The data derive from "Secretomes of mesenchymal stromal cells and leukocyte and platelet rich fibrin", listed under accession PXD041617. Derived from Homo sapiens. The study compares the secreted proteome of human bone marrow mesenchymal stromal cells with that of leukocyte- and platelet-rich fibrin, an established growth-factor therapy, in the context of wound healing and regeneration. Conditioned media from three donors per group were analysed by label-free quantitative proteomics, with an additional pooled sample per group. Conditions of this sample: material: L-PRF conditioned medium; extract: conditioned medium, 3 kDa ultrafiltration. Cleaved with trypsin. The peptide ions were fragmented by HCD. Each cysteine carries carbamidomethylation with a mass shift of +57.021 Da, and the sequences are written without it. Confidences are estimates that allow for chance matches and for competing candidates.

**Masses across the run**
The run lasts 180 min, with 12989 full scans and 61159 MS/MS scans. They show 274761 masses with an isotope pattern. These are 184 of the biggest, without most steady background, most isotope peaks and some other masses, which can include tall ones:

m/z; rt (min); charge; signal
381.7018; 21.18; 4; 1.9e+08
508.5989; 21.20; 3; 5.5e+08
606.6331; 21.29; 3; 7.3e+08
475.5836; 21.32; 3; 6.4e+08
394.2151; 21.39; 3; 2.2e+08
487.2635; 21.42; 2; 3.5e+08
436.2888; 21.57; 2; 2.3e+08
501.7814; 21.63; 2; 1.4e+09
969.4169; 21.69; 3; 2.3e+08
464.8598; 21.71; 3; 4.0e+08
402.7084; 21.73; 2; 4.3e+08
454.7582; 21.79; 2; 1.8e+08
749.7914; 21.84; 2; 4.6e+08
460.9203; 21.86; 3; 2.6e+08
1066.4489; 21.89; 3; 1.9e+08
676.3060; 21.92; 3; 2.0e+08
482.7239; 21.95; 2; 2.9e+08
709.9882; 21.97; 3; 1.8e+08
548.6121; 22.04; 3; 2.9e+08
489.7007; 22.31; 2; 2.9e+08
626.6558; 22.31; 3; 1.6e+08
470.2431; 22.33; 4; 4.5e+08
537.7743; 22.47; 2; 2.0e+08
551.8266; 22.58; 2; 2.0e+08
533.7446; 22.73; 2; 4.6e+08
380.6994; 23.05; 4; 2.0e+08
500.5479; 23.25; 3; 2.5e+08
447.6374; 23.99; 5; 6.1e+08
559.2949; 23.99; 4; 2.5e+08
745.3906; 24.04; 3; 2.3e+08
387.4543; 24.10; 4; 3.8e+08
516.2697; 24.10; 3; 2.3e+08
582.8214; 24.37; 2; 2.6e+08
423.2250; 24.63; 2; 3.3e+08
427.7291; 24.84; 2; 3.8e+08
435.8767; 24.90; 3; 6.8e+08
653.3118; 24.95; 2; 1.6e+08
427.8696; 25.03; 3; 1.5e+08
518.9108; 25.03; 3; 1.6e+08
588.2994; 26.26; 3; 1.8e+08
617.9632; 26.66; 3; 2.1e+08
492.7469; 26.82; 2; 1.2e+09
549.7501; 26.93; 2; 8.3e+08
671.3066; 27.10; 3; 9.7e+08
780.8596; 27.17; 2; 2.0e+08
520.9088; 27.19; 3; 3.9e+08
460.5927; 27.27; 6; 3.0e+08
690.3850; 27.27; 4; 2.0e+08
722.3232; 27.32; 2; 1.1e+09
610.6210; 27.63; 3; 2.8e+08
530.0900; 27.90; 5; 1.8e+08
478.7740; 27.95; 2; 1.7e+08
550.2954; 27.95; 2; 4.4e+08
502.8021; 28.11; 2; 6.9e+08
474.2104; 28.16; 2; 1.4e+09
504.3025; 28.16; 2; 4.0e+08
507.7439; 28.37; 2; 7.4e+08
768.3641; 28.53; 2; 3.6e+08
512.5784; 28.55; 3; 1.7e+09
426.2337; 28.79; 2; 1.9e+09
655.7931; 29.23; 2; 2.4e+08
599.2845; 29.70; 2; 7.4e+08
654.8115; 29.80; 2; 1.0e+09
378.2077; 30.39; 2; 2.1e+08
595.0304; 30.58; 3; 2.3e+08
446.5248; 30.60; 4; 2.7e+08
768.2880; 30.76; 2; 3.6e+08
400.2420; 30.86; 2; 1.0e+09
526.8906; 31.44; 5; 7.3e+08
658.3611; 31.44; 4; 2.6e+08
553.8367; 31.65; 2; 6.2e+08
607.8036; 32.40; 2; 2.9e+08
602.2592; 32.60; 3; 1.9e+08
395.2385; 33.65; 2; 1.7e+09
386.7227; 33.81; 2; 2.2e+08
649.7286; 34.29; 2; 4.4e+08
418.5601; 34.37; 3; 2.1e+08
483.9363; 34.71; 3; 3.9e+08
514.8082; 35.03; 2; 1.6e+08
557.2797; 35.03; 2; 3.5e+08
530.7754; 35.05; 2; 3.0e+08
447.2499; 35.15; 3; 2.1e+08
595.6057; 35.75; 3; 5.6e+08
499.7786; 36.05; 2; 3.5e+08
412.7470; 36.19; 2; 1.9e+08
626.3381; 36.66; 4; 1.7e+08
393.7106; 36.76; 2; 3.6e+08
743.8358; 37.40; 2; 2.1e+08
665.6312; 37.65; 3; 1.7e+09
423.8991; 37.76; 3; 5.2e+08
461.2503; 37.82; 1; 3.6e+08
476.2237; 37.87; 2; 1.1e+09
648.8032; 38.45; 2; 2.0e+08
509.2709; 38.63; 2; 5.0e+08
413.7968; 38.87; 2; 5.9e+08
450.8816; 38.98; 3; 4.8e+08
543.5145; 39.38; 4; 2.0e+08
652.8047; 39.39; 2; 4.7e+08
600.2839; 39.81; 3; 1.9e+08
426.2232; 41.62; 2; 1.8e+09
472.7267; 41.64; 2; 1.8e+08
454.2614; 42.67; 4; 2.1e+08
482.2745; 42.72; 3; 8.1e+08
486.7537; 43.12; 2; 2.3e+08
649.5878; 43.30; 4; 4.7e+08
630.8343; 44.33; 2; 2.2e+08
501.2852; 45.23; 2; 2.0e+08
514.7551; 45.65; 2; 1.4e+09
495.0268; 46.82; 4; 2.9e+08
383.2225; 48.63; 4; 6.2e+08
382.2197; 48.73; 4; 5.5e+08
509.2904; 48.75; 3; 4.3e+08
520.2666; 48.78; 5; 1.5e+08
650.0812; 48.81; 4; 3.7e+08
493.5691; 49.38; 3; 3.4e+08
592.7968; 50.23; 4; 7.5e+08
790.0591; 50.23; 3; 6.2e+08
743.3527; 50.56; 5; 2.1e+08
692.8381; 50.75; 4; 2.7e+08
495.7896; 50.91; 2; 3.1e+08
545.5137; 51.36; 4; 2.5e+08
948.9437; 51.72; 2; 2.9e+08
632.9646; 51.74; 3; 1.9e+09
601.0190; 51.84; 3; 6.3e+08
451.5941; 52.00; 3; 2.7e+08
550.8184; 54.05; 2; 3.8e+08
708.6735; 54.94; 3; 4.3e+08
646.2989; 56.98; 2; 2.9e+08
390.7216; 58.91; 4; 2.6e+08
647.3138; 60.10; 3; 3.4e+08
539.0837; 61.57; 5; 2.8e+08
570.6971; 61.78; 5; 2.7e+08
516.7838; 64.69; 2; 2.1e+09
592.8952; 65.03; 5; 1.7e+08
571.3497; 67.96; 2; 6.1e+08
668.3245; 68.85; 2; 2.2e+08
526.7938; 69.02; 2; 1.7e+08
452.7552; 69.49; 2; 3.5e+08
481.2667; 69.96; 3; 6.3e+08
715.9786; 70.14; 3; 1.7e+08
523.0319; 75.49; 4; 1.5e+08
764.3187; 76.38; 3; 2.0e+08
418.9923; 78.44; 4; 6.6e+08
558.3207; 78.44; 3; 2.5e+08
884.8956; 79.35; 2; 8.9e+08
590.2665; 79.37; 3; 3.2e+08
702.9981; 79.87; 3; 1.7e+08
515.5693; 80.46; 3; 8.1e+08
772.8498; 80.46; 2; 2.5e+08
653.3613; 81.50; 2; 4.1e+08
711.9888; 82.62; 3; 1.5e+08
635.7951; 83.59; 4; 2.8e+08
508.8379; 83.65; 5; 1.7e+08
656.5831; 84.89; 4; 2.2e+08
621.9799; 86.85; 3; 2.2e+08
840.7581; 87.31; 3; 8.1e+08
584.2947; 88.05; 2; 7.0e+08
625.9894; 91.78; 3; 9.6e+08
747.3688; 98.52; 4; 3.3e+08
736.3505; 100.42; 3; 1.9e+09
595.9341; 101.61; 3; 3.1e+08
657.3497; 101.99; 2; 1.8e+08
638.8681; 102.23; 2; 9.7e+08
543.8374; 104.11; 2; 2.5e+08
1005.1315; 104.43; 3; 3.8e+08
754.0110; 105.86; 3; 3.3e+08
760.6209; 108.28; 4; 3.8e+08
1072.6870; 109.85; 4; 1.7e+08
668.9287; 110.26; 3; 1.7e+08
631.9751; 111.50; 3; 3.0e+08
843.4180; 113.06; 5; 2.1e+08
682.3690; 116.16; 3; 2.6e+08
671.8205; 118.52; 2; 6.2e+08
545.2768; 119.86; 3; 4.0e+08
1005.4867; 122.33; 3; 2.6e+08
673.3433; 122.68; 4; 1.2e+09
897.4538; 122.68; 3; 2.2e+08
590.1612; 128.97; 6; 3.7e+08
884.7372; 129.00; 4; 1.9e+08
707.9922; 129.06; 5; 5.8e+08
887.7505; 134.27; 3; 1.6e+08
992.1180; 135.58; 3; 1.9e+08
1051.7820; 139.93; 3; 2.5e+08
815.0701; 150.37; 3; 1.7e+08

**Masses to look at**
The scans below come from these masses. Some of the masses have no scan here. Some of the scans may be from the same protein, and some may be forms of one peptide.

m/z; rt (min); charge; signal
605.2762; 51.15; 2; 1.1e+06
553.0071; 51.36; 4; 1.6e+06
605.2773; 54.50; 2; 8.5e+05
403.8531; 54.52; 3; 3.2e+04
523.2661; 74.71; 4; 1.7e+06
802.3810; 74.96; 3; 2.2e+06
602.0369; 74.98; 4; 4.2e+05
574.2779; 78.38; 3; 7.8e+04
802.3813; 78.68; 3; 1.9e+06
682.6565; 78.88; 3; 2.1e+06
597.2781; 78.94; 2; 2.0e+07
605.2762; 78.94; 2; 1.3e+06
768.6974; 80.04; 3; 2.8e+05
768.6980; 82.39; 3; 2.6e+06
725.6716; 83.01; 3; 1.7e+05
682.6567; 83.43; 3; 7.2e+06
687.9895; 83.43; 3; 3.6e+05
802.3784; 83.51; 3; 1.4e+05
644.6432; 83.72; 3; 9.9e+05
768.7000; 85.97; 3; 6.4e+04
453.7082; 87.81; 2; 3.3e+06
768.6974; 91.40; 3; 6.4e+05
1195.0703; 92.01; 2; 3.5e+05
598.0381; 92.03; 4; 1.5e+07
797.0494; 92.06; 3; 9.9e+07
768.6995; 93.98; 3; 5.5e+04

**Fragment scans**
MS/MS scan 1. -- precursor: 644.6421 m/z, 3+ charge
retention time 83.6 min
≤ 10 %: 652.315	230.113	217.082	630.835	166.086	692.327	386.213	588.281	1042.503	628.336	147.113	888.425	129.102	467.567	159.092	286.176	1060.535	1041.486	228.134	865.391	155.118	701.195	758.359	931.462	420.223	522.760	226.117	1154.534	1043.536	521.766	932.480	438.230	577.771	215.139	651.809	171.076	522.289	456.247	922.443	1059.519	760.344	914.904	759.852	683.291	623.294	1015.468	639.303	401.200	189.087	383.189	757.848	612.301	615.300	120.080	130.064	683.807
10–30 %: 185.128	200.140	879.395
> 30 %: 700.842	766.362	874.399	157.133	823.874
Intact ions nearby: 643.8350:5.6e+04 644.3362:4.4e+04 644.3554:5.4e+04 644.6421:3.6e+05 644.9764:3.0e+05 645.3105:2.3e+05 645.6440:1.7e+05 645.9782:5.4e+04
What each peak is:
- 230.113: y(3)
- 386.213: y(4)
- 628.336: y(6)
- 888.425: y(8)
- 652.315: y(11) 2+
- 700.842: y(12) 2+
- 766.362: y(13) 2+
- 823.874: y(14) 2+
- 874.399: y(15) 2+
- 185.128: b(2)
- 286.176: b(3)
- 401.200: b(4)
- 692.327: y(12)-NH3 2+
- 757.848: y(13)-NH3 2+
- 865.391: y(15)-H2O 2+
- 383.189: b(4)-H2O
- 157.133: a(2)
- 189.087: TD-CO internal
- 215.139: LT internal
- 217.082: TD internal
- 226.117: PQ internal
Assignment: ALTDMPQMRMELERPGG 0.99
From: Fibrinogen alpha chain (FGA, P02671)

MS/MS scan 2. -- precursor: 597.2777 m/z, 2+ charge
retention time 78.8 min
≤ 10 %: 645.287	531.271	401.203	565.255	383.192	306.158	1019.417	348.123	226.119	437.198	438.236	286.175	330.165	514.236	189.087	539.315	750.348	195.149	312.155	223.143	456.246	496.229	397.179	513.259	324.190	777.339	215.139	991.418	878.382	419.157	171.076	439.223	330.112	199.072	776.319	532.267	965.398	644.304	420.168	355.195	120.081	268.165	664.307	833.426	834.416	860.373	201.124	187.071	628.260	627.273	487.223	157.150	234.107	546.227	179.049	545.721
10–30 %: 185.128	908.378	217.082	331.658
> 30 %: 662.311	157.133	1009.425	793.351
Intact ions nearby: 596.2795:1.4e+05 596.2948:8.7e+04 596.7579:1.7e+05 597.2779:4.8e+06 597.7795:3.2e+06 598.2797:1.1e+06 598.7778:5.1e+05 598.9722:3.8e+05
Compared with scan 1, the neutral mass is about 738.36 Da lighter. Shared peaks include scan 1's b(2), b(3) and b(4). Shifted by that mass, divided by the ion's charge: scan 1's y(12) 2+ to 331.658 (y(5) 2+ here), y(13) 2+ to 397.179 (y(6) 2+ here).
What each peak is:
- 306.158: y(2)
- 437.198: y(3)
- 565.255: y(4)
- 662.311: y(5)
- 331.658: y(5) 2+
- 793.351: y(6)
- 397.179: y(6) 2+
- 908.378: y(7)
- 1009.425: y(8)
- 185.128: b(2)
- 286.175: b(3)
- 401.203: b(4)
- 420.168: y(3)-NH3
- 645.287: y(5)-NH3
- 776.319: y(6)-NH3
- 991.418: y(8)-H2O
- 268.165: b(3)-H2O
- 383.192: b(4)-H2O
- 514.236: b(5)-H2O
- 157.133: a(2)
- 189.087: TD-CO internal
- 199.072: TD-H2O internal
- 215.139: LT internal
- 217.082: TD internal
- 226.119: PQ internal
- 312.155: LTD-H2O internal
- 330.112: TDM-H2O internal
- 330.165: LTD internal
- 348.123: TDM internal
- 513.259: PQMR internal
Assignment: ALTDMPQMRM 0.99
From: Fibrinogen alpha chain (FGA, P02671)

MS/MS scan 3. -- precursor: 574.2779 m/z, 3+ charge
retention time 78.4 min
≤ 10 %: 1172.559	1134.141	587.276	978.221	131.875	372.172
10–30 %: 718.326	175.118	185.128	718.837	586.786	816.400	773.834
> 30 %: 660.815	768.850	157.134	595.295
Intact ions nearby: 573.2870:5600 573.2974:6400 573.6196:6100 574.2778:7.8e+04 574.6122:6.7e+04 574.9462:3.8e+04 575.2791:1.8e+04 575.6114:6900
Compared with scan 1, this peptide measures about 211.09 Da lighter. Recurring here: that scan's b(2). Moved by the same mass, divided by the ion's charge: scan 1's y(4) to 175.118 (y(1) here), y(12) 2+ to 595.295 (y(9) 2+ here), y(13) 2+ to 660.815 (y(10) 2+ here), y(14) 2+ to 718.326 (y(11) 2+ here), y(15) 2+ to 768.850 (y(12) 2+ here).
What each peak is:
- 175.118: y(1)
- 595.295: y(9) 2+
- 660.815: y(10) 2+
- 718.326: y(11) 2+
- 768.850: y(12) 2+
- 185.128: b(2)
- 816.400: y(6)-NH3
- 1172.559: y(9)-NH3
- 586.786: y(9)-NH3 2+
- 157.134: a(2)
Assignment: ALTDMPQMRMELER 0.90
From: Fibrinogen alpha chain (FGA, P02671)

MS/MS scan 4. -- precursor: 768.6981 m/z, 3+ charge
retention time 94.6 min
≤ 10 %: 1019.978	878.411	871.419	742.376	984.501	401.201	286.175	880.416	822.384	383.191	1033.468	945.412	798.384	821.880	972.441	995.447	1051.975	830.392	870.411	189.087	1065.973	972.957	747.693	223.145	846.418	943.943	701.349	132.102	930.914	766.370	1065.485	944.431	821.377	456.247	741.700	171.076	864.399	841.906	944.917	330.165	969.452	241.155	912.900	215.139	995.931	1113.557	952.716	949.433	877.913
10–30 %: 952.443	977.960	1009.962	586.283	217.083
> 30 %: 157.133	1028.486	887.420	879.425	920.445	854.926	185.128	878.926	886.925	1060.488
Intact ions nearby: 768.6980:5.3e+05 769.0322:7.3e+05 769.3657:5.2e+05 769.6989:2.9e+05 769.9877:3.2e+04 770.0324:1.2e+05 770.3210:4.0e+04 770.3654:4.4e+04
Against scan 1, the neutral mass is about 372.17 Da heavier. The peaks in common include scan 1's b(2), b(3) and b(4). Moved by the same mass, divided by the ion's charge: that scan's y(13) 2+ to 952.443 (y(16) 2+ here), y(14) 2+ to 1009.962 (y(17) 2+ here).
What each peak is:
- 132.102: y(1)
- 586.283: y(6)
- 742.376: y(7)
- 871.419: y(8)
- 984.501: y(9)
- 1113.557: y(10)
- 766.370: y(13) 2+
- 830.392: y(14) 2+
- 878.926: y(15) 2+
- 952.443: y(16) 2+
- 1009.962: y(17) 2+
- 185.128: b(2)
- 286.175: b(3)
- 401.201: b(4)
- 1060.488: b(9)
- 821.880: y(14)-NH3 2+
- 870.411: y(15)-NH3 2+
- 920.445: y(16)-CH4SO 2+
- 977.960: y(17)-CH4SO 2+
- 1051.975: y(18)-NH3 2+
- 383.191: b(4)-H2O
- 157.133: a(2)
- 189.087: TD-CO internal
- 215.139: LT internal
- 217.083: TD internal
- 330.165: LTD internal
- 822.384: y(14)-NH3 2+ iso1
- 879.425: y(15) 2+ iso1
Assignment: ALTDM[Oxidation]PQMRMELERPGGNEI 0.85 or ALTDMPQMRM[Oxidation]ELERPGGNEI 0.10
The fragments leave the site open.
From: Fibrinogen alpha chain (FGA, P02671)

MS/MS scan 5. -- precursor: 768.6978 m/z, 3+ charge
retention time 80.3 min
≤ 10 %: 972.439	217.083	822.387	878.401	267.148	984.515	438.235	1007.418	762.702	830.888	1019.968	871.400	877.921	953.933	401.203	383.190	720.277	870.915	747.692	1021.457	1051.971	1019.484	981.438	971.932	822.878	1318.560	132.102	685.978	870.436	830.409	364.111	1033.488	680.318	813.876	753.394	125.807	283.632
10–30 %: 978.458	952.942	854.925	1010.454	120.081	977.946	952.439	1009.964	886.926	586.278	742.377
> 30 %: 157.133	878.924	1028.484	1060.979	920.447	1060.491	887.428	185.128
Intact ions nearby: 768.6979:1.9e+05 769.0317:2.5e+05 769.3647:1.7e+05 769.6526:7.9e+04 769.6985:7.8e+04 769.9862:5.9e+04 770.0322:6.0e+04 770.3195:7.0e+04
Same precursor as scan 4, but 14 min earlier. A modification may sit on another residue here, which would move the fragments between the two sites. Recurring here: that scan's b(2), b(4), y(1), y(6), y(7), y(9), y(16) 2+ and y(17) 2+.
What each peak is:
- 132.102: y(1)
- 586.278: y(6)
- 742.377: y(7)
- 984.515: y(9)
- 886.926: y(15) 2+
- 952.439: y(16) 2+
- 1009.964: y(17) 2+
- 1060.491: y(18) 2+
- 185.128: b(2)
- 401.203: b(4)
- 854.925: y(15)-CH4SO 2+
- 877.921: y(15)-H2O 2+
- 878.401: y(15)-NH3 2+
- 920.447: y(16)-CH4SO 2+
- 1028.484: y(18)-CH4SO 2+
- 1051.971: y(18)-NH3 2+
- 383.190: b(4)-H2O
- 157.133: a(2)
- 762.702: prec-H2O 3+
- 952.942: y(16) 2+ iso1
Assignment: ALTDMPQMRM[Oxidation]ELERPGGNEI 0.50 or ALTDM[Oxidation]PQMRMELERPGGNEI 0.30 or something else 0.20
The fragments leave the site open.
From: Fibrinogen alpha chain (FGA, P02671), if the peptide is right

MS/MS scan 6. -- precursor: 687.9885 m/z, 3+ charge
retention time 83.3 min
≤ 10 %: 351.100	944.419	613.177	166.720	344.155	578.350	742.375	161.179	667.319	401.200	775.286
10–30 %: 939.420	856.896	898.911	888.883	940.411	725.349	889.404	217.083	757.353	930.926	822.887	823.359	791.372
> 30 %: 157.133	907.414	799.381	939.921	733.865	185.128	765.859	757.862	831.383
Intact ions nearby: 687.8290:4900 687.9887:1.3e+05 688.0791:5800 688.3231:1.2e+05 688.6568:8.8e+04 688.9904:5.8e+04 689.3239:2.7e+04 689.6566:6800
What each peak is:
- 344.155: y(4)
- 742.375: y(7)
- 757.862: y(13) 2+
- 831.383: y(14) 2+
- 888.883: y(15) 2+
- 939.420: y(16) 2+
- 185.128: b(2)
- 401.200: b(4)
- 725.349: y(7)-NH3
- 799.381: y(14)-CH4SO 2+
- 856.896: y(15)-CH4SO 2+
- 907.414: y(16)-CH4SO 2+
- 157.133: a(2)
- 217.083: TD internal
- 939.921: y(16) 2+ iso1
Assignment: ALTDM[Oxidation]PQMRMELERPGGN 0.30 or ALTDMPQM[Oxidation]RMELERPGGN 0.30 or ALTDMPQMRM[Oxidation]ELERPGGN 0.25 or something else 0.15
The fragments leave the site open.
From: Fibrinogen alpha chain (FGA, P02671)

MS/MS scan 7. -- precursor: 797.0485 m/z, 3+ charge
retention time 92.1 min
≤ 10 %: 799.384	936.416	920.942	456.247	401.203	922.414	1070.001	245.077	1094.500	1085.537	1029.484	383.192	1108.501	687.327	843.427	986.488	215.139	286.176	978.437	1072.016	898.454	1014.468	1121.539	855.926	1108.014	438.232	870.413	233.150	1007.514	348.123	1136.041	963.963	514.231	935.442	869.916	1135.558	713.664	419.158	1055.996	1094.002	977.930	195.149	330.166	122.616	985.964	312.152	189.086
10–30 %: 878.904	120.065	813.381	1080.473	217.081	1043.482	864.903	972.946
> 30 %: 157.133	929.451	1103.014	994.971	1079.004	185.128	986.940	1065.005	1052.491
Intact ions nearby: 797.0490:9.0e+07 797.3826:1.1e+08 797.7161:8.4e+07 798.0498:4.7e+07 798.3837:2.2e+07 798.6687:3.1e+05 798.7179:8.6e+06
Compared with scan 1, this peptide measures about 457.22 Da heavier. The peaks in common include scan 1's b(2), b(3) and b(4). Shifted by that mass, divided by the ion's charge: that scan's y(3) to 687.327 (y(7) here), y(4) to 843.427 (y(8) here), y(12) 2+ to 929.451 (y(16) 2+ here), y(13) 2+ to 994.971 (y(17) 2+ here), y(14) 2+ to 1052.491 (y(18) 2+ here).
What each peak is:
- 120.065: y(1)
- 233.150: y(2)
- 687.327: y(7)
- 843.427: y(8)
- 929.451: y(16) 2+
- 994.971: y(17) 2+
- 1052.491: y(18) 2+
- 1103.014: y(19) 2+
- 185.128: b(2)
- 286.176: b(3)
- 401.203: b(4)
- 1014.468: b(18) 2+
- 1079.004: b(19) 2+
- 1135.558: b(20) 2+
- 215.139: y(2)-H2O
- 920.942: y(16)-NH3 2+
- 985.964: y(17)-H2O 2+
- 1043.482: y(18)-H2O 2+
- 1094.002: y(19)-H2O 2+
- 1094.500: y(19)-NH3 2+
- 383.192: b(4)-H2O
- 514.231: b(5)-H2O
- 1070.001: b(19)-H2O 2+
- 157.133: a(2)
- 189.086: TD-CO internal
- 217.081: TD internal
- 330.166: LTD internal
- 348.123: TDM internal
Assignment: ALTDMPQMRMELERPGGNEIT 0.90
From: Fibrinogen alpha chain (FGA, P02671)

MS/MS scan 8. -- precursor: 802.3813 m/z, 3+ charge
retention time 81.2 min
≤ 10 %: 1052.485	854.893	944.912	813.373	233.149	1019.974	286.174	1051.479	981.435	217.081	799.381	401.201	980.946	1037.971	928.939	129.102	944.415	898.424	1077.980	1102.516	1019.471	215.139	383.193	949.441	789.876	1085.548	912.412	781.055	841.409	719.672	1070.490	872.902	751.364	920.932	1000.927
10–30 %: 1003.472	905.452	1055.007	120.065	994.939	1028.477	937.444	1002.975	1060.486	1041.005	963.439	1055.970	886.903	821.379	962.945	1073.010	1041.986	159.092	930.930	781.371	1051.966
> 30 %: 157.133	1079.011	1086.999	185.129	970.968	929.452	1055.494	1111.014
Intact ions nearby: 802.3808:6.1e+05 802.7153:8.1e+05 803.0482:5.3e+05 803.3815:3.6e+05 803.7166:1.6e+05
What each peak is:
- 120.065: y(1)
- 233.149: y(2)
- 1085.548: y(10)
- 937.444: y(16) 2+
- 1002.975: y(17) 2+
- 1060.486: y(18) 2+
- 1111.014: y(19) 2+
- 185.129: b(2)
- 286.174: b(3)
- 401.201: b(4)
- 1086.999: b(19) 2+
- 215.139: y(2)-H2O
- 905.452: y(16)-CH4SO 2+
- 928.939: y(16)-NH3 2+
- 970.968: y(17)-CH4SO 2+
- 1028.477: y(18)-CH4SO 2+
- 1051.479: y(18)-H2O 2+
- 1051.966: y(18)-NH3 2+
- 1079.011: y(19)-CH4SO 2+
- 383.193: b(4)-H2O
- 1077.980: b(19)-H2O 2+
- 157.133: a(2)
- 1003.472: y(17) 2+ iso1
Assignment: ALTDMPQMRM[Oxidation]ELERPGGNEIT 0.35 or ALTDM[Oxidation]PQMRMELERPGGNEIT 0.30 or ALTDMPQM[Oxidation]RMELERPGGNEIT 0.15 or ALTDMPQMRMELERP[Oxidation]GGNEIT 0.05
The fragments leave the site open.
From: Fibrinogen alpha chain (FGA, P02671)

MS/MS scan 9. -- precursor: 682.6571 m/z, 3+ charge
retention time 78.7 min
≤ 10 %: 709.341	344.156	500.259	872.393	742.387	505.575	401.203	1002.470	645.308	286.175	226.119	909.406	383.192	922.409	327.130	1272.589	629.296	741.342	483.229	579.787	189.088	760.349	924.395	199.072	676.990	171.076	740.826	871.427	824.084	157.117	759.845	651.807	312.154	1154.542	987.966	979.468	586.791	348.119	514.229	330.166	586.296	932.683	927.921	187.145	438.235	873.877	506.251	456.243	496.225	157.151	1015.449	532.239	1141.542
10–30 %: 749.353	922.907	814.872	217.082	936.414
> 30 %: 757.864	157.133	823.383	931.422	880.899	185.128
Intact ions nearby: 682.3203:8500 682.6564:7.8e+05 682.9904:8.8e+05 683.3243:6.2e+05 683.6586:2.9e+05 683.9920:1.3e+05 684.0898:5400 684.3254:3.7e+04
Compared with scan 1, this peptide measures about 114.05 Da heavier. Recurring here: scan 1's b(2), b(3) and b(4). Moved by the same mass, divided by the ion's charge: scan 1's y(3) to 344.156 (y(4) here), y(4) to 500.259 (y(5) here), y(6) to 742.387 (y(7) here), y(8) to 1002.470 (y(9) here), y(12) 2+ to 757.864 (y(13) 2+ here).
What each peak is:
- 344.156: y(4)
- 500.259: y(5)
- 742.387: y(7)
- 871.427: y(8)
- 1002.470: y(9)
- 579.787: y(10) 2+
- 645.308: y(11) 2+
- 757.864: y(13) 2+
- 823.383: y(14) 2+
- 880.899: y(15) 2+
- 931.422: y(16) 2+
- 987.966: y(17) 2+
- 185.128: b(2)
- 286.175: b(3)
- 401.203: b(4)
- 532.239: b(5)
- 629.296: b(6)
- 709.341: b(12) 2+
- 327.130: y(4)-NH3
- 483.229: y(5)-NH3
- 1141.542: y(10)-NH3
- 1272.589: y(11)-NH3
- 749.353: y(13)-NH3 2+
- 814.872: y(14)-NH3 2+
- 872.393: y(15)-NH3 2+
- 922.409: y(16)-H2O 2+
- 922.907: y(16)-NH3 2+
- 383.192: b(4)-H2O
- 514.229: b(5)-H2O
- 157.133: a(2)
- 189.088: TD-CO internal
- 199.072: TD-H2O internal
- 217.082: TD internal
- 226.119: PQ internal
- 312.154: LTD-H2O internal
- 330.166: LTD internal
Assignment: ALTDMPQMRMELERPGGN 0.99
From: Fibrinogen alpha chain (FGA, P02671)

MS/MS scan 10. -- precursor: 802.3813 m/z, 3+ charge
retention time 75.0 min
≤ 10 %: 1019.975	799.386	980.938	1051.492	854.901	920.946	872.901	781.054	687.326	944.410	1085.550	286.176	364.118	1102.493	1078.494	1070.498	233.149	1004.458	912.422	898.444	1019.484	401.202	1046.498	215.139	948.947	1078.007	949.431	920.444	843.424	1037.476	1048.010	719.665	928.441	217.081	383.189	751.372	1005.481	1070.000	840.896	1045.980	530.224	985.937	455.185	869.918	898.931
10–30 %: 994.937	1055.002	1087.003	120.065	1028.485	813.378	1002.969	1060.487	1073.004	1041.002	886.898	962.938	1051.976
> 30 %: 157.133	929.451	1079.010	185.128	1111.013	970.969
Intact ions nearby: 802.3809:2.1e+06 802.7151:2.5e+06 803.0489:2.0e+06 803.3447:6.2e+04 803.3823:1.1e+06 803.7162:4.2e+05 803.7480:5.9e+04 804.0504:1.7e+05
Relative to scan 7, this peptide measures about 16.00 Da heavier. The peaks in common include scan 7's b(2), b(3), b(4), y(1), y(2), y(7), y(8) and y(16) 2+. Moved by the same mass, divided by the ion's charge: that scan's b(19) 2+ to 1087.003, y(17) 2+ to 1002.969, y(19) 2+ to 1111.013.
What each peak is:
- 120.065: y(1)
- 233.149: y(2)
- 687.326: y(7)
- 843.424: y(8)
- 1085.550: y(10)
- 751.372: y(13) 2+
- 929.451: y(16) 2+
- 1002.969: y(17) 2+
- 1111.013: y(19) 2+
- 185.128: b(2)
- 286.176: b(3)
- 401.202: b(4)
- 1060.487: b(9)
- 1087.003: b(19) 2+
- 215.139: y(2)-H2O
- 920.444: y(16)-H2O 2+
- 920.946: y(16)-NH3 2+
- 970.969: y(17)-CH4SO 2+
- 1051.976: y(18)-NH3 2+
- 1079.010: y(19)-CH4SO 2+
- 1102.493: y(19)-NH3 2+
- 383.189: b(4)-H2O
- 530.224: b(5)-H2O
- 1078.494: b(19)-NH3 2+
- 157.133: a(2)
- 217.081: TD internal
- 364.118: TDM[Oxidation] internal
- 455.185: PGGNE internal
Assignment: ALTDM[Oxidation]PQMRMELERPGGNEIT 0.99
From: Fibrinogen alpha chain (FGA, P02671)

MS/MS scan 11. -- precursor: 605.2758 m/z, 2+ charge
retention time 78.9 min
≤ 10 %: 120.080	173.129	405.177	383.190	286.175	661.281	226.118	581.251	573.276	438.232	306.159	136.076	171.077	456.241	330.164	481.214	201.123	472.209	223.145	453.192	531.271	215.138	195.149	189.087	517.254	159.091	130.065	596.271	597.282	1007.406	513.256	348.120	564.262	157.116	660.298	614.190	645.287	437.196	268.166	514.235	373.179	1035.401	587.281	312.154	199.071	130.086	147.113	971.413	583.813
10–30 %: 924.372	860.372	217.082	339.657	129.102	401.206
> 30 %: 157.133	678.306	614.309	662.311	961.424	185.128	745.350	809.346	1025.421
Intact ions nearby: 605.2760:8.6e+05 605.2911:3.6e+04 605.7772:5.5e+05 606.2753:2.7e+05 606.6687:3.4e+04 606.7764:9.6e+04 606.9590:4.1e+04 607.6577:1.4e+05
Compared with scan 2, this peptide measures about 16.00 Da heavier. Shared peaks include scan 2's b(2), b(3), b(4) and y(2). Moved by the same mass, divided by the ion's charge: that scan's y(3) to 453.192, y(4) to 581.251, y(5) to 678.306, y(5) 2+ to 339.657, y(6) to 809.346.
What each peak is:
- 306.159: y(2)
- 453.192: y(3)
- 581.251: y(4)
- 678.306: y(5)
- 339.657: y(5) 2+
- 809.346: y(6)
- 405.177: y(6) 2+
- 924.372: y(7)
- 1025.421: y(8)
- 185.128: b(2)
- 286.175: b(3)
- 401.206: b(4)
- 517.254: y(4)-CH4SO
- 614.309: y(5)-CH4SO
- 661.281: y(5)-NH3
- 745.350: y(6)-CH4SO
- 373.179: y(6)-CH4SO 2+
- 860.372: y(7)-CH4SO
- 961.424: y(8)-CH4SO
- 1007.406: y(8)-H2O
- 268.166: b(3)-H2O
- 383.190: b(4)-H2O
- 514.235: b(5)-H2O
- 157.133: a(2)
- 573.276: prec-CH4SO 2+
- 596.271: prec-H2O 2+
- 189.087: TD-CO internal
- 199.071: TD-H2O internal
- 215.138: LT internal
- 217.082: TD internal
- 226.118: PQ internal
- 312.154: LTD-H2O internal
- 330.164: LTD internal
- 348.120: TDM internal
Assignment: ALTDMPQM[Oxidation]RM 0.95
From: Fibrinogen alpha chain (FGA, P02671)

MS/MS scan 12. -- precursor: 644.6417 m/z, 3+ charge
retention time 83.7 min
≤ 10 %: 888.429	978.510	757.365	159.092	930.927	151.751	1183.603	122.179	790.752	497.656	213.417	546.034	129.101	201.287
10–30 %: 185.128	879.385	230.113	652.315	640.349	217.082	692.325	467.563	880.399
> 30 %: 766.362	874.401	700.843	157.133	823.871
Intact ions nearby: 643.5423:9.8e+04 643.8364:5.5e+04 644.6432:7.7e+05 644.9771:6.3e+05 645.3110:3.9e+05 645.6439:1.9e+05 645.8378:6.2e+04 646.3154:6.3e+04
The same precursor as scan 1 and at about the same time. The peaks in common include scan 1's b(2), y(3), y(8), y(11) 2+, y(12) 2+, y(13) 2+, y(14) 2+ and y(15) 2+.
What each peak is:
- 230.113: y(3)
- 888.429: y(8)
- 652.315: y(11) 2+
- 700.843: y(12) 2+
- 766.362: y(13) 2+
- 823.871: y(14) 2+
- 874.401: y(15) 2+
- 185.128: b(2)
- 692.325: y(12)-NH3 2+
- 157.133: a(2)
- 217.082: TD internal
Assignment: ALTDMPQMRMELERPGG 0.99
From: Fibrinogen alpha chain (FGA, P02671)

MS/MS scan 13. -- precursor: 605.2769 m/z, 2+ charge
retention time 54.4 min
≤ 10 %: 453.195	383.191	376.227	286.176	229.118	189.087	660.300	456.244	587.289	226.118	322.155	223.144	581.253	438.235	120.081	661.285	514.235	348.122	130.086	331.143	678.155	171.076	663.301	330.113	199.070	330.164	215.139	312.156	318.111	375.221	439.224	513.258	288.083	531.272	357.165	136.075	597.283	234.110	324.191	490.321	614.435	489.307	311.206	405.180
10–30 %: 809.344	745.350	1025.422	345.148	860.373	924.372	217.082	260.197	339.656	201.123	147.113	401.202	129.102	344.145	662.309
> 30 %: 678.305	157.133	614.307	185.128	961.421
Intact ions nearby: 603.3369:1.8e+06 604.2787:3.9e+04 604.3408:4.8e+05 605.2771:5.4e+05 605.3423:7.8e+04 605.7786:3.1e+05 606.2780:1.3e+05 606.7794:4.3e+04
Same precursor as scan 11, but 24 min earlier. A modification may sit on another residue here, which would move the fragments between the two sites. The peaks in common include that scan's y(3), y(4), y(5), y(5) 2+, y(6), y(6) 2+, y(7) and y(8).
What each peak is:
- 322.155: y(2)
- 453.195: y(3)
- 581.253: y(4)
- 678.305: y(5)
- 339.656: y(5) 2+
- 809.344: y(6)
- 405.180: y(6) 2+
- 924.372: y(7)
- 1025.422: y(8)
- 185.128: b(2)
- 286.176: b(3)
- 401.202: b(4)
- 614.307: y(5)-CH4SO
- 661.285: y(5)-NH3
- 331.143: y(5)-NH3 2+
- 745.350: y(6)-CH4SO
- 860.373: y(7)-CH4SO
- 961.421: y(8)-CH4SO
- 383.191: b(4)-H2O
- 514.235: b(5)-H2O
- 157.133: a(2)
- 189.087: TD-CO internal
- 199.070: TD-H2O internal
- 215.139: LT internal
- 217.082: TD internal
- 226.118: PQ internal
- 312.156: LTD-H2O internal
- 330.113: TDM-H2O internal
- 330.164: LTD internal
- 348.122: TDM internal
- 513.258: PQMR internal
Assignment: ALTDMPQMRM[Oxidation] 0.95
From: Fibrinogen alpha chain (FGA, P02671)

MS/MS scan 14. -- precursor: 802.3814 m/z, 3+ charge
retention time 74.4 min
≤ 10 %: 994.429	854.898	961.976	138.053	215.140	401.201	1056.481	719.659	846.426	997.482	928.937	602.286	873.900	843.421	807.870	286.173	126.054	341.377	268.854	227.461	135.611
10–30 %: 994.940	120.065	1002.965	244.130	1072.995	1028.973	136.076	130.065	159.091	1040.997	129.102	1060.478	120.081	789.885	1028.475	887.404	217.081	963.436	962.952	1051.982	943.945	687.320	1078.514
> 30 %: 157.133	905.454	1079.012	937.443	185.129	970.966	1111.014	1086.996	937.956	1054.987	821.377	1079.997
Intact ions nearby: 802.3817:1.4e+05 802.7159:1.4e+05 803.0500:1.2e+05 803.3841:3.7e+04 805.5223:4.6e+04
Same precursor as scan 10. A modification may sit on another residue here, which would move the fragments between the two sites. The peaks in common include that scan's b(3), b(4), b(19) 2+, y(1), y(7), y(8), y(17) 2+ and y(19) 2+.
What each peak is:
- 120.065: y(1)
- 687.320: y(7)
- 843.421: y(8)
- 937.443: y(16) 2+
- 1002.965: y(17) 2+
- 1060.478: y(18) 2+
- 1111.014: y(19) 2+
- 185.129: b(2)
- 286.173: b(3)
- 401.201: b(4)
- 1086.996: b(19) 2+
- 215.140: y(2)-H2O
- 928.937: y(16)-NH3 2+
- 970.966: y(17)-CH4SO 2+
- 1028.475: y(18)-CH4SO 2+
- 1051.982: y(18)-NH3 2+
- 157.133: a(2)
- 1028.973: y(18)-CH4SO 2+ iso1
Assignment: ALTDMPQMRM[Oxidation]ELERPGGNEIT 0.75 or ALTDMPQM[Oxidation]RMELERPGGNEIT 0.05 or ALTDMPQMRMELERP[Oxidation]GGNEIT 0.05
The fragments leave the site open.
From: Fibrinogen alpha chain (FGA, P02671)

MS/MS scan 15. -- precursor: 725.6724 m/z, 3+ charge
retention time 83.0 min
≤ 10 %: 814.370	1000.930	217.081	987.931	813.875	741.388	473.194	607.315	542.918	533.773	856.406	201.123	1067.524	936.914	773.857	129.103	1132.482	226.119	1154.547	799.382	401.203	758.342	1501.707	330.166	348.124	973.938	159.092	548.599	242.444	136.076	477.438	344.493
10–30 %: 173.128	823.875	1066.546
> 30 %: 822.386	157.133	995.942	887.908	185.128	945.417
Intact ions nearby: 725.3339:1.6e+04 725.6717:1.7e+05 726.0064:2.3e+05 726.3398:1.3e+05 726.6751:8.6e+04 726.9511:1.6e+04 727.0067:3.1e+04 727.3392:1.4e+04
Relative to scan 9, this peptide measures about 129.05 Da heavier. Recurring here: that scan's b(2) and b(4). Moved by the same mass, divided by the ion's charge: scan 9's b(12) 2+ to 773.857 (b(13) 2+ here), y(4) to 473.194 (y(5) here), y(13) 2+ to 822.386 (y(14) 2+ here), y(14) 2+ to 887.908 (y(15) 2+ here), y(15) 2+ to 945.417 (y(16) 2+ here).
What each peak is:
- 473.194: y(5)
- 758.342: y(7)
- 822.386: y(14) 2+
- 887.908: y(15) 2+
- 945.417: y(16) 2+
- 995.942: y(17) 2+
- 185.128: b(2)
- 401.203: b(4)
- 773.857: b(13) 2+
- 813.875: y(14)-NH3 2+
- 157.133: a(2)
- 217.081: TD internal
- 226.119: PQ internal
- 330.166: LTD internal
- 348.124: TDM internal
- 814.370: y(14)-NH3 2+ iso1
Assignment: ALTDMPQMRMELERPGGNE 0.90
From: Fibrinogen alpha chain (FGA, P02671)

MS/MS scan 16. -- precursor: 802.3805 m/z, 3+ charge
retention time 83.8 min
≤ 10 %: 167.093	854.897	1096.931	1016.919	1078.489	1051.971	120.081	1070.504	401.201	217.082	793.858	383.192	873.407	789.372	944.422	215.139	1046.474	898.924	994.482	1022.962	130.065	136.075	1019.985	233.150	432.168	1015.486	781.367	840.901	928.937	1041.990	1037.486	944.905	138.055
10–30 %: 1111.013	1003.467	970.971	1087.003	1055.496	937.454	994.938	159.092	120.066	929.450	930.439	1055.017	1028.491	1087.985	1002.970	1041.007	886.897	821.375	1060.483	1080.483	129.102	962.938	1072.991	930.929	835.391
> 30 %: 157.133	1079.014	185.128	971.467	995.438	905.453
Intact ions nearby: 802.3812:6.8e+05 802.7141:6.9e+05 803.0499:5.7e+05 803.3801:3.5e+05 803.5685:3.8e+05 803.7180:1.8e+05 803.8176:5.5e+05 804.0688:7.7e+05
What each peak is:
- 120.066: y(1)
- 233.150: y(2)
- 937.454: y(16) 2+
- 1002.970: y(17) 2+
- 1060.483: y(18) 2+
- 1111.013: y(19) 2+
- 185.128: b(2)
- 401.201: b(4)
- 1087.003: b(19) 2+
- 215.139: y(2)-H2O
- 905.453: y(16)-CH4SO 2+
- 928.937: y(16)-NH3 2+
- 970.971: y(17)-CH4SO 2+
- 1028.491: y(18)-CH4SO 2+
- 1051.971: y(18)-NH3 2+
- 1079.014: y(19)-CH4SO 2+
- 383.192: b(4)-H2O
- 1078.489: b(19)-NH3 2+
- 157.133: a(2)
- 971.467: y(17)-CH4SO 2+ iso1
- 1003.467: y(17) 2+ iso1
Assignment: ALTDMPQMRM[Oxidation]ELERPGGNEIT 0.50 or ALTDMPQMRMELERP[Oxidation]GGNEIT 0.30 or ALTDM[Oxidation]PQMRMELERPGGNEIT 0.05 or something else 0.15
The fragments leave the site open.
From: Fibrinogen alpha chain (FGA, P02671)

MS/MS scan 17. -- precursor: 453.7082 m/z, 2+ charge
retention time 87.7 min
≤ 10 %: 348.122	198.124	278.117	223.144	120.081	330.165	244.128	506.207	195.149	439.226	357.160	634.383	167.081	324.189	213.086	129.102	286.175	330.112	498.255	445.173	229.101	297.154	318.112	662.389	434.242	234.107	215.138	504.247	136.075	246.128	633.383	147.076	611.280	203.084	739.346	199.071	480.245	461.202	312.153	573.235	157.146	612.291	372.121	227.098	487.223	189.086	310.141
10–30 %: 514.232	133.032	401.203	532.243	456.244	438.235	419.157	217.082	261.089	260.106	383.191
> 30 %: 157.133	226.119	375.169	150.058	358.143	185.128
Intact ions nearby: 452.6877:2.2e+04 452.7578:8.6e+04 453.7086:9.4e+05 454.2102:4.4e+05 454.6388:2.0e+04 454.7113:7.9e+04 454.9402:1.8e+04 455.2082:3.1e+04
Against scan 2, the neutral mass is about 287.14 Da lighter. Shared peaks include scan 2's b(2), b(3) and b(4). Moved by the same mass: scan 2's y(3) to 150.058 (y(1) here), y(4) to 278.117 (y(2) here), y(5) to 375.169 (y(3) here), y(6) to 506.207 (y(4) here).
What each peak is:
- 150.058: y(1)
- 278.117: y(2)
- 375.169: y(3)
- 506.207: y(4)
- 185.128: b(2)
- 286.175: b(3)
- 401.203: b(4)
- 532.243: b(5)
- 260.106: y(2)-H2O
- 261.089: y(2)-NH3
- 357.160: y(3)-H2O
- 358.143: y(3)-NH3
- 383.191: b(4)-H2O
- 514.232: b(5)-H2O
- 611.280: b(6)-H2O
- 739.346: b(7)-H2O
- 157.133: a(2)
- 504.247: a(5)
- 189.086: TD-CO internal
- 198.124: PQ-CO internal
- 199.071: TD-H2O internal
- 215.138: LT internal
- 217.082: TD internal
- 226.119: PQ internal
- 229.101: MP internal
- 312.153: LTD-H2O internal
- 330.112: TDM-H2O internal
- 330.165: LTD internal
- 348.122: TDM internal
- 445.173: TDMP internal
Assignment: ALTDMPQM 0.99
From: Fibrinogen alpha chain (FGA, P02671)

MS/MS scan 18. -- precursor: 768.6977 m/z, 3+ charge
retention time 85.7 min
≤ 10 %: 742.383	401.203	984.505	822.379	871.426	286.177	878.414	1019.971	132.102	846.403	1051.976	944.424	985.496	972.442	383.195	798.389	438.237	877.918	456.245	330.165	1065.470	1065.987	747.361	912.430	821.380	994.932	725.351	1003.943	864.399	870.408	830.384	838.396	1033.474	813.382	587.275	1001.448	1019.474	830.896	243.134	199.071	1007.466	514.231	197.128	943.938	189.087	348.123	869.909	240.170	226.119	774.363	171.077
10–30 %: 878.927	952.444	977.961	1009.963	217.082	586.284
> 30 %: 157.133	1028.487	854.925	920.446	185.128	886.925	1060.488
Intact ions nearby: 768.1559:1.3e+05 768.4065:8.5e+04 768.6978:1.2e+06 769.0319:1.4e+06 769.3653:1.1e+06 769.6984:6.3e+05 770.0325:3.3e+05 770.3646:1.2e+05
The same precursor as scan 4, but 9 min earlier. A modification may sit on another residue here, which would move the fragments between the two sites. The peaks in common include that scan's b(4), y(1), y(6), y(7), y(8), y(9), y(16) 2+ and y(17) 2+.
What each peak is:
- 132.102: y(1)
- 586.284: y(6)
- 742.383: y(7)
- 871.426: y(8)
- 984.505: y(9)
- 774.363: y(13) 2+
- 838.396: y(14) 2+
- 886.925: y(15) 2+
- 952.444: y(16) 2+
- 1009.963: y(17) 2+
- 1060.488: y(18) 2+
- 185.128: b(2)
- 286.177: b(3)
- 401.203: b(4)
- 243.134: y(2)-H2O
- 725.351: y(7)-NH3
- 854.925: y(15)-CH4SO 2+
- 877.918: y(15)-H2O 2+
- 878.414: y(15)-NH3 2+
- 920.446: y(16)-CH4SO 2+
- 943.938: y(16)-NH3 2+
- 977.961: y(17)-CH4SO 2+
- 1001.448: y(17)-NH3 2+
- 1028.487: y(18)-CH4SO 2+
- 1051.976: y(18)-NH3 2+
- 383.195: b(4)-H2O
- 514.231: b(5)-H2O
- 157.133: a(2)
- 747.361: prec-CH4SO 3+
- 189.087: TD-CO internal
- 199.071: TD-H2O internal
- 217.082: TD internal
- 226.119: PQ internal
- 330.165: LTD internal
- 348.123: TDM internal
Assignment: ALTDMPQMRM[Oxidation]ELERPGGNEI 0.90 or ALTDMPQM[Oxidation]RMELERPGGNEI 0.10
The fragments leave the site open.
From: Fibrinogen alpha chain (FGA, P02671)

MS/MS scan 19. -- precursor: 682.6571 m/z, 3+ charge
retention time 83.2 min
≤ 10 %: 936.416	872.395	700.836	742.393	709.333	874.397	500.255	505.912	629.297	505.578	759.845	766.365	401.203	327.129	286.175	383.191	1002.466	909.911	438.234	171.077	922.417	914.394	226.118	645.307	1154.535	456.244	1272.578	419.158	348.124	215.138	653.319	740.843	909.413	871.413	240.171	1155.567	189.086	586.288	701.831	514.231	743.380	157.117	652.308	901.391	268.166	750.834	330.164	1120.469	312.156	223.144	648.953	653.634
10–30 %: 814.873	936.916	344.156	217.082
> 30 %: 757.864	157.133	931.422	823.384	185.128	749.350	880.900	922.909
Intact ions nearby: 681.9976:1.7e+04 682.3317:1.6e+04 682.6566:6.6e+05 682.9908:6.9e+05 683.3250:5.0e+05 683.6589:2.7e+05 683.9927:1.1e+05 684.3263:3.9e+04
Same precursor as scan 9, but 5 min later. Recurring here: that scan's y(4), y(5), y(9), y(11) 2+, y(13) 2+, y(14) 2+, y(15) 2+ and y(16) 2+.
What each peak is:
- 344.156: y(4)
- 500.255: y(5)
- 1002.466: y(9)
- 645.307: y(11) 2+
- 757.864: y(13) 2+
- 823.384: y(14) 2+
- 880.900: y(15) 2+
- 931.422: y(16) 2+
- 185.128: b(2)
- 286.175: b(3)
- 401.203: b(4)
- 629.297: b(6)
- 709.333: b(12) 2+
- 327.129: y(4)-NH3
- 1272.578: y(11)-NH3
- 749.350: y(13)-NH3 2+
- 814.873: y(14)-NH3 2+
- 922.417: y(16)-H2O 2+
- 922.909: y(16)-NH3 2+
- 268.166: b(3)-H2O
- 383.191: b(4)-H2O
- 514.231: b(5)-H2O
- 157.133: a(2)
- 189.086: TD-CO internal
- 215.138: LT internal
- 217.082: TD internal
- 226.118: PQ internal
- 312.156: LTD-H2O internal
- 330.164: LTD internal
- 348.124: TDM internal
Assignment: ALTDMPQMRMELERPGGN 0.99
From: Fibrinogen alpha chain (FGA, P02671)

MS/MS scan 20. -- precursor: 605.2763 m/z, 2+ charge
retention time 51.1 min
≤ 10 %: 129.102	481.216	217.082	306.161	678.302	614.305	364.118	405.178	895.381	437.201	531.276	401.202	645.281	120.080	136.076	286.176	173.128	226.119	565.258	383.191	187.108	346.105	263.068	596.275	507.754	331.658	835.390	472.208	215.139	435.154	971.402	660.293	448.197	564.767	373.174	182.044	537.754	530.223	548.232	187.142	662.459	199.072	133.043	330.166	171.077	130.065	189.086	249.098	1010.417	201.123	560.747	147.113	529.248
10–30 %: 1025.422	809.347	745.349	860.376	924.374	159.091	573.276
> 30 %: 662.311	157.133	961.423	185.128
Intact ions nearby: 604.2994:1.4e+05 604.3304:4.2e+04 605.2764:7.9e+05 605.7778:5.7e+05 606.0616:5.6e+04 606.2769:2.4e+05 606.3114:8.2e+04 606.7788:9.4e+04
Same precursor as scan 11, but 28 min earlier. A modification may sit on another residue here, which would move the fragments between the two sites. Shared peaks include scan 11's b(2), b(3), b(4), y(2), y(6), y(6) 2+, y(7) and y(8).
What each peak is:
- 306.161: y(2)
- 437.201: y(3)
- 565.258: y(4)
- 662.311: y(5)
- 331.658: y(5) 2+
- 809.347: y(6)
- 405.178: y(6) 2+
- 924.374: y(7)
- 1025.422: y(8)
- 185.128: b(2)
- 286.176: b(3)
- 401.202: b(4)
- 548.232: b(5)
- 745.349: y(6)-CH4SO
- 860.376: y(7)-CH4SO
- 961.423: y(8)-CH4SO
- 560.747: y(9)-H2O 2+
- 383.191: b(4)-H2O
- 530.223: b(5)-H2O
- 157.133: a(2)
- 573.276: prec-CH4SO 2+
- 596.275: prec-H2O 2+
- 187.142: LT-CO internal
- 189.086: TD-CO internal
- 199.072: TD-H2O internal
- 215.139: LT internal
- 217.082: TD internal
- 226.119: PQ internal
- 263.068: DM[Oxidation] internal
- 330.166: LTD internal
- 346.105: TDM[Oxidation]-H2O internal
- 364.118: TDM[Oxidation] internal
Assignment: ALTDM[Oxidation]PQMRM 0.99
From: Fibrinogen alpha chain (FGA, P02671)

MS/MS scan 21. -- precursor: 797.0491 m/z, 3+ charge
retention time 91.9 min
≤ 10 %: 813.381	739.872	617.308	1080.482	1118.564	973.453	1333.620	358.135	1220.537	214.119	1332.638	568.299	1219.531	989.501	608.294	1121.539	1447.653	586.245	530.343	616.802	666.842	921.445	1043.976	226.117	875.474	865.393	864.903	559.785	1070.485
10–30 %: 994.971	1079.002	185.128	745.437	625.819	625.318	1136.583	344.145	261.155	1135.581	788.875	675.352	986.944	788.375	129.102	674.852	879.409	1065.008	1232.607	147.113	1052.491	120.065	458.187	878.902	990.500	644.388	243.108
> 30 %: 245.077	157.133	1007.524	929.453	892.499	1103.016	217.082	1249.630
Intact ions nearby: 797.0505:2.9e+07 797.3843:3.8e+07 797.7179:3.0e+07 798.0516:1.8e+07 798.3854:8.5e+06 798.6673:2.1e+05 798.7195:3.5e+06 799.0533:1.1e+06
The same precursor as scan 7 and at about the same time. The peaks in common include that scan's b(2), b(19) 2+, y(1), y(16) 2+, y(17) 2+, y(18) 2+ and y(19) 2+.
What each peak is:
- 120.065: y(1)
- 929.453: y(16) 2+
- 994.971: y(17) 2+
- 1052.491: y(18) 2+
- 1103.016: y(19) 2+
- 185.128: b(2)
- 1079.002: b(19) 2+
- 1043.976: y(18)-NH3 2+
- 1070.485: b(19)-NH3 2+
- 157.133: a(2)
- 358.135: GGNE internal
Assignment: ALTDMPQMRMELERPGGNEIT 0.90
From: Fibrinogen alpha chain (FGA, P02671)

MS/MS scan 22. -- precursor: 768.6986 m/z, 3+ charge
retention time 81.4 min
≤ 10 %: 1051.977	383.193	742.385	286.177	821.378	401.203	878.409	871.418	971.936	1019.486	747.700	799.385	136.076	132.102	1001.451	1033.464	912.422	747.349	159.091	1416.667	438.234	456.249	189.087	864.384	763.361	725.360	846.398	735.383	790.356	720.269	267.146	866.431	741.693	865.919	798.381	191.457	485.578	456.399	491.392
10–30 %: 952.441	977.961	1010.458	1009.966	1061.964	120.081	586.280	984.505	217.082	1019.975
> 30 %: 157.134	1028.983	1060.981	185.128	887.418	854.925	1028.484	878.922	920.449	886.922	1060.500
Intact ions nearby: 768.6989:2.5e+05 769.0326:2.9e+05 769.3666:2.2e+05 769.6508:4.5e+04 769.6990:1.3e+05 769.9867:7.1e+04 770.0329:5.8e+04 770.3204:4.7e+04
Same precursor as scan 4, but 13 min earlier. A modification may sit on another residue here, which would move the fragments between the two sites. Shared peaks include that scan's b(4), y(1), y(6), y(7), y(8), y(9), y(16) 2+ and y(17) 2+.
What each peak is:
- 132.102: y(1)
- 586.280: y(6)
- 742.385: y(7)
- 871.418: y(8)
- 984.505: y(9)
- 1416.667: y(12)
- 886.922: y(15) 2+
- 952.441: y(16) 2+
- 1009.966: y(17) 2+
- 1060.500: y(18) 2+
- 185.128: b(2)
- 286.177: b(3)
- 401.203: b(4)
- 725.360: y(7)-NH3
- 854.925: y(15)-CH4SO 2+
- 878.409: y(15)-NH3 2+
- 920.449: y(16)-CH4SO 2+
- 977.961: y(17)-CH4SO 2+
- 1001.451: y(17)-NH3 2+
- 1028.484: y(18)-CH4SO 2+
- 1051.977: y(18)-NH3 2+
- 383.193: b(4)-H2O
- 157.134: a(2)
- 887.418: y(15) 2+ iso1
- 1028.983: y(18)-CH4SO 2+ iso1
Assignment: ALTDMPQMRM[Oxidation]ELERPGGNEI 0.65 or ALTDM[Oxidation]PQMRMELERPGGNEI 0.15 or ALTDMPQM[Oxidation]RMELERPGGNEI 0.15
The fragments leave the site open.
From: Fibrinogen alpha chain (FGA, P02671)

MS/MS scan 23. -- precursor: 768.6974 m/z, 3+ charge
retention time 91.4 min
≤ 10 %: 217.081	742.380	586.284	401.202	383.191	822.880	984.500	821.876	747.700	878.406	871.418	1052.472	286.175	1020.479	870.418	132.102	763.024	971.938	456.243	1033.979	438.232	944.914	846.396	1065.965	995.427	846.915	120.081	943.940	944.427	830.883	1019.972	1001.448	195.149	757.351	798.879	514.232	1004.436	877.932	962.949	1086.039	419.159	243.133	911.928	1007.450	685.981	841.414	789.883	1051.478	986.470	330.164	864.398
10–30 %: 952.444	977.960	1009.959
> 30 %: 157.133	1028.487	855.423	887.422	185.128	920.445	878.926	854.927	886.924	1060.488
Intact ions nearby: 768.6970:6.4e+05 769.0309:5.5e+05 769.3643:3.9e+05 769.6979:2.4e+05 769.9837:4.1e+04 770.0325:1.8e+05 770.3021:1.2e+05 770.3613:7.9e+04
The same precursor as scan 18, but 6 min later. Shared peaks include scan 18's y(6), y(7), y(8), y(9), y(15) 2+, y(16) 2+, y(17) 2+ and y(18) 2+.
What each peak is:
- 132.102: y(1)
- 586.284: y(6)
- 742.380: y(7)
- 871.418: y(8)
- 984.500: y(9)
- 886.924: y(15) 2+
- 952.444: y(16) 2+
- 1009.959: y(17) 2+
- 1060.488: y(18) 2+
- 185.128: b(2)
- 286.175: b(3)
- 401.202: b(4)
- 757.351: b(7)
- 243.133: y(2)-H2O
- 854.927: y(15)-CH4SO 2+
- 878.406: y(15)-NH3 2+
- 920.445: y(16)-CH4SO 2+
- 943.940: y(16)-NH3 2+
- 977.960: y(17)-CH4SO 2+
- 1001.448: y(17)-NH3 2+
- 1028.487: y(18)-CH4SO 2+
- 1051.478: y(18)-H2O 2+
- 383.191: b(4)-H2O
- 514.232: b(5)-H2O
- 157.133: a(2)
- 763.024: prec-NH3 3+
- 217.081: TD internal
- 330.164: LTD internal
- 855.423: y(15)-CH4SO 2+ iso1
- 887.422: y(15) 2+ iso1
Assignment: ALTDMPQMRM[Oxidation]ELERPGGNEI 0.80 or ALTDMPQM[Oxidation]RMELERPGGNEI 0.15
The fragments leave the site open.
From: Fibrinogen alpha chain (FGA, P02671)

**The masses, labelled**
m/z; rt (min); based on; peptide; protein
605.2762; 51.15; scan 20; ALTDM[Oxidation]PQMRM; FGA
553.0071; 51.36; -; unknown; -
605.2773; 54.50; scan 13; ALTDMPQMRM[Oxidation]; FGA
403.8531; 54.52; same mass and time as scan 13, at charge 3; ALTDMPQMRM[Oxidation]; FGA
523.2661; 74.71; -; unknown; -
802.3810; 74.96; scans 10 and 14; ALTDM[Oxidation]PQMRMELERPGGNEIT; FGA
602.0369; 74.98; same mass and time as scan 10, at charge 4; ALTDM[Oxidation]PQMRMELERPGGNEIT; FGA
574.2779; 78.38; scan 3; ALTDMPQMRMELER; FGA
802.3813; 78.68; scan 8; ALTDMPQMRM[Oxidation]ELERPGGNEIT (site uncertain); FGA
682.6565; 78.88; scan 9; ALTDMPQMRMELERPGGN; FGA
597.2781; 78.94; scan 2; ALTDMPQMRM; FGA
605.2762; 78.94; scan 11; ALTDMPQM[Oxidation]RM; FGA
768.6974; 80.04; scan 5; ALTDMPQMRM[Oxidation]ELERPGGNEI (uncertain); FGA, if the peptide is right
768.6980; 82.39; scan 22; ALTDMPQMRM[Oxidation]ELERPGGNEI (site uncertain); FGA
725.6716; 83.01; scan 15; ALTDMPQMRMELERPGGNE; FGA
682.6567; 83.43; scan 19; ALTDMPQMRMELERPGGN; FGA
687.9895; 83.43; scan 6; ALTDM[Oxidation]PQMRMELERPGGN (site uncertain); FGA
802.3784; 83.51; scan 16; ALTDMPQMRM[Oxidation]ELERPGGNEIT (site uncertain); FGA
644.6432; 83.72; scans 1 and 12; ALTDMPQMRMELERPGG; FGA
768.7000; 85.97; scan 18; ALTDMPQMRM[Oxidation]ELERPGGNEI (site uncertain); FGA
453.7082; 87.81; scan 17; ALTDMPQM; FGA
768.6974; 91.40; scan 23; ALTDMPQMRM[Oxidation]ELERPGGNEI (site uncertain); FGA
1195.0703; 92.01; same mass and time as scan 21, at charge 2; ALTDMPQMRMELERPGGNEIT; FGA
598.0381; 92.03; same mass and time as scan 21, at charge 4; ALTDMPQMRMELERPGGNEIT; FGA
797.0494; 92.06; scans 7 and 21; ALTDMPQMRMELERPGGNEIT; FGA
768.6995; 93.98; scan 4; ALTDM[Oxidation]PQMRMELERPGGNEI (site uncertain); FGA

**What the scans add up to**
- Scans 1, 2, 3, 4, 6, 7, 8, 9, 10, 11, 12, 13, 14, 15, 16, 17, 18, 19, 20, 21, 22 and 23: 8 peptides of Fibrinogen alpha chain (FGA, P02671). These scans cover residues 250-270 of its 866 residues. Scan 5 may belong here too.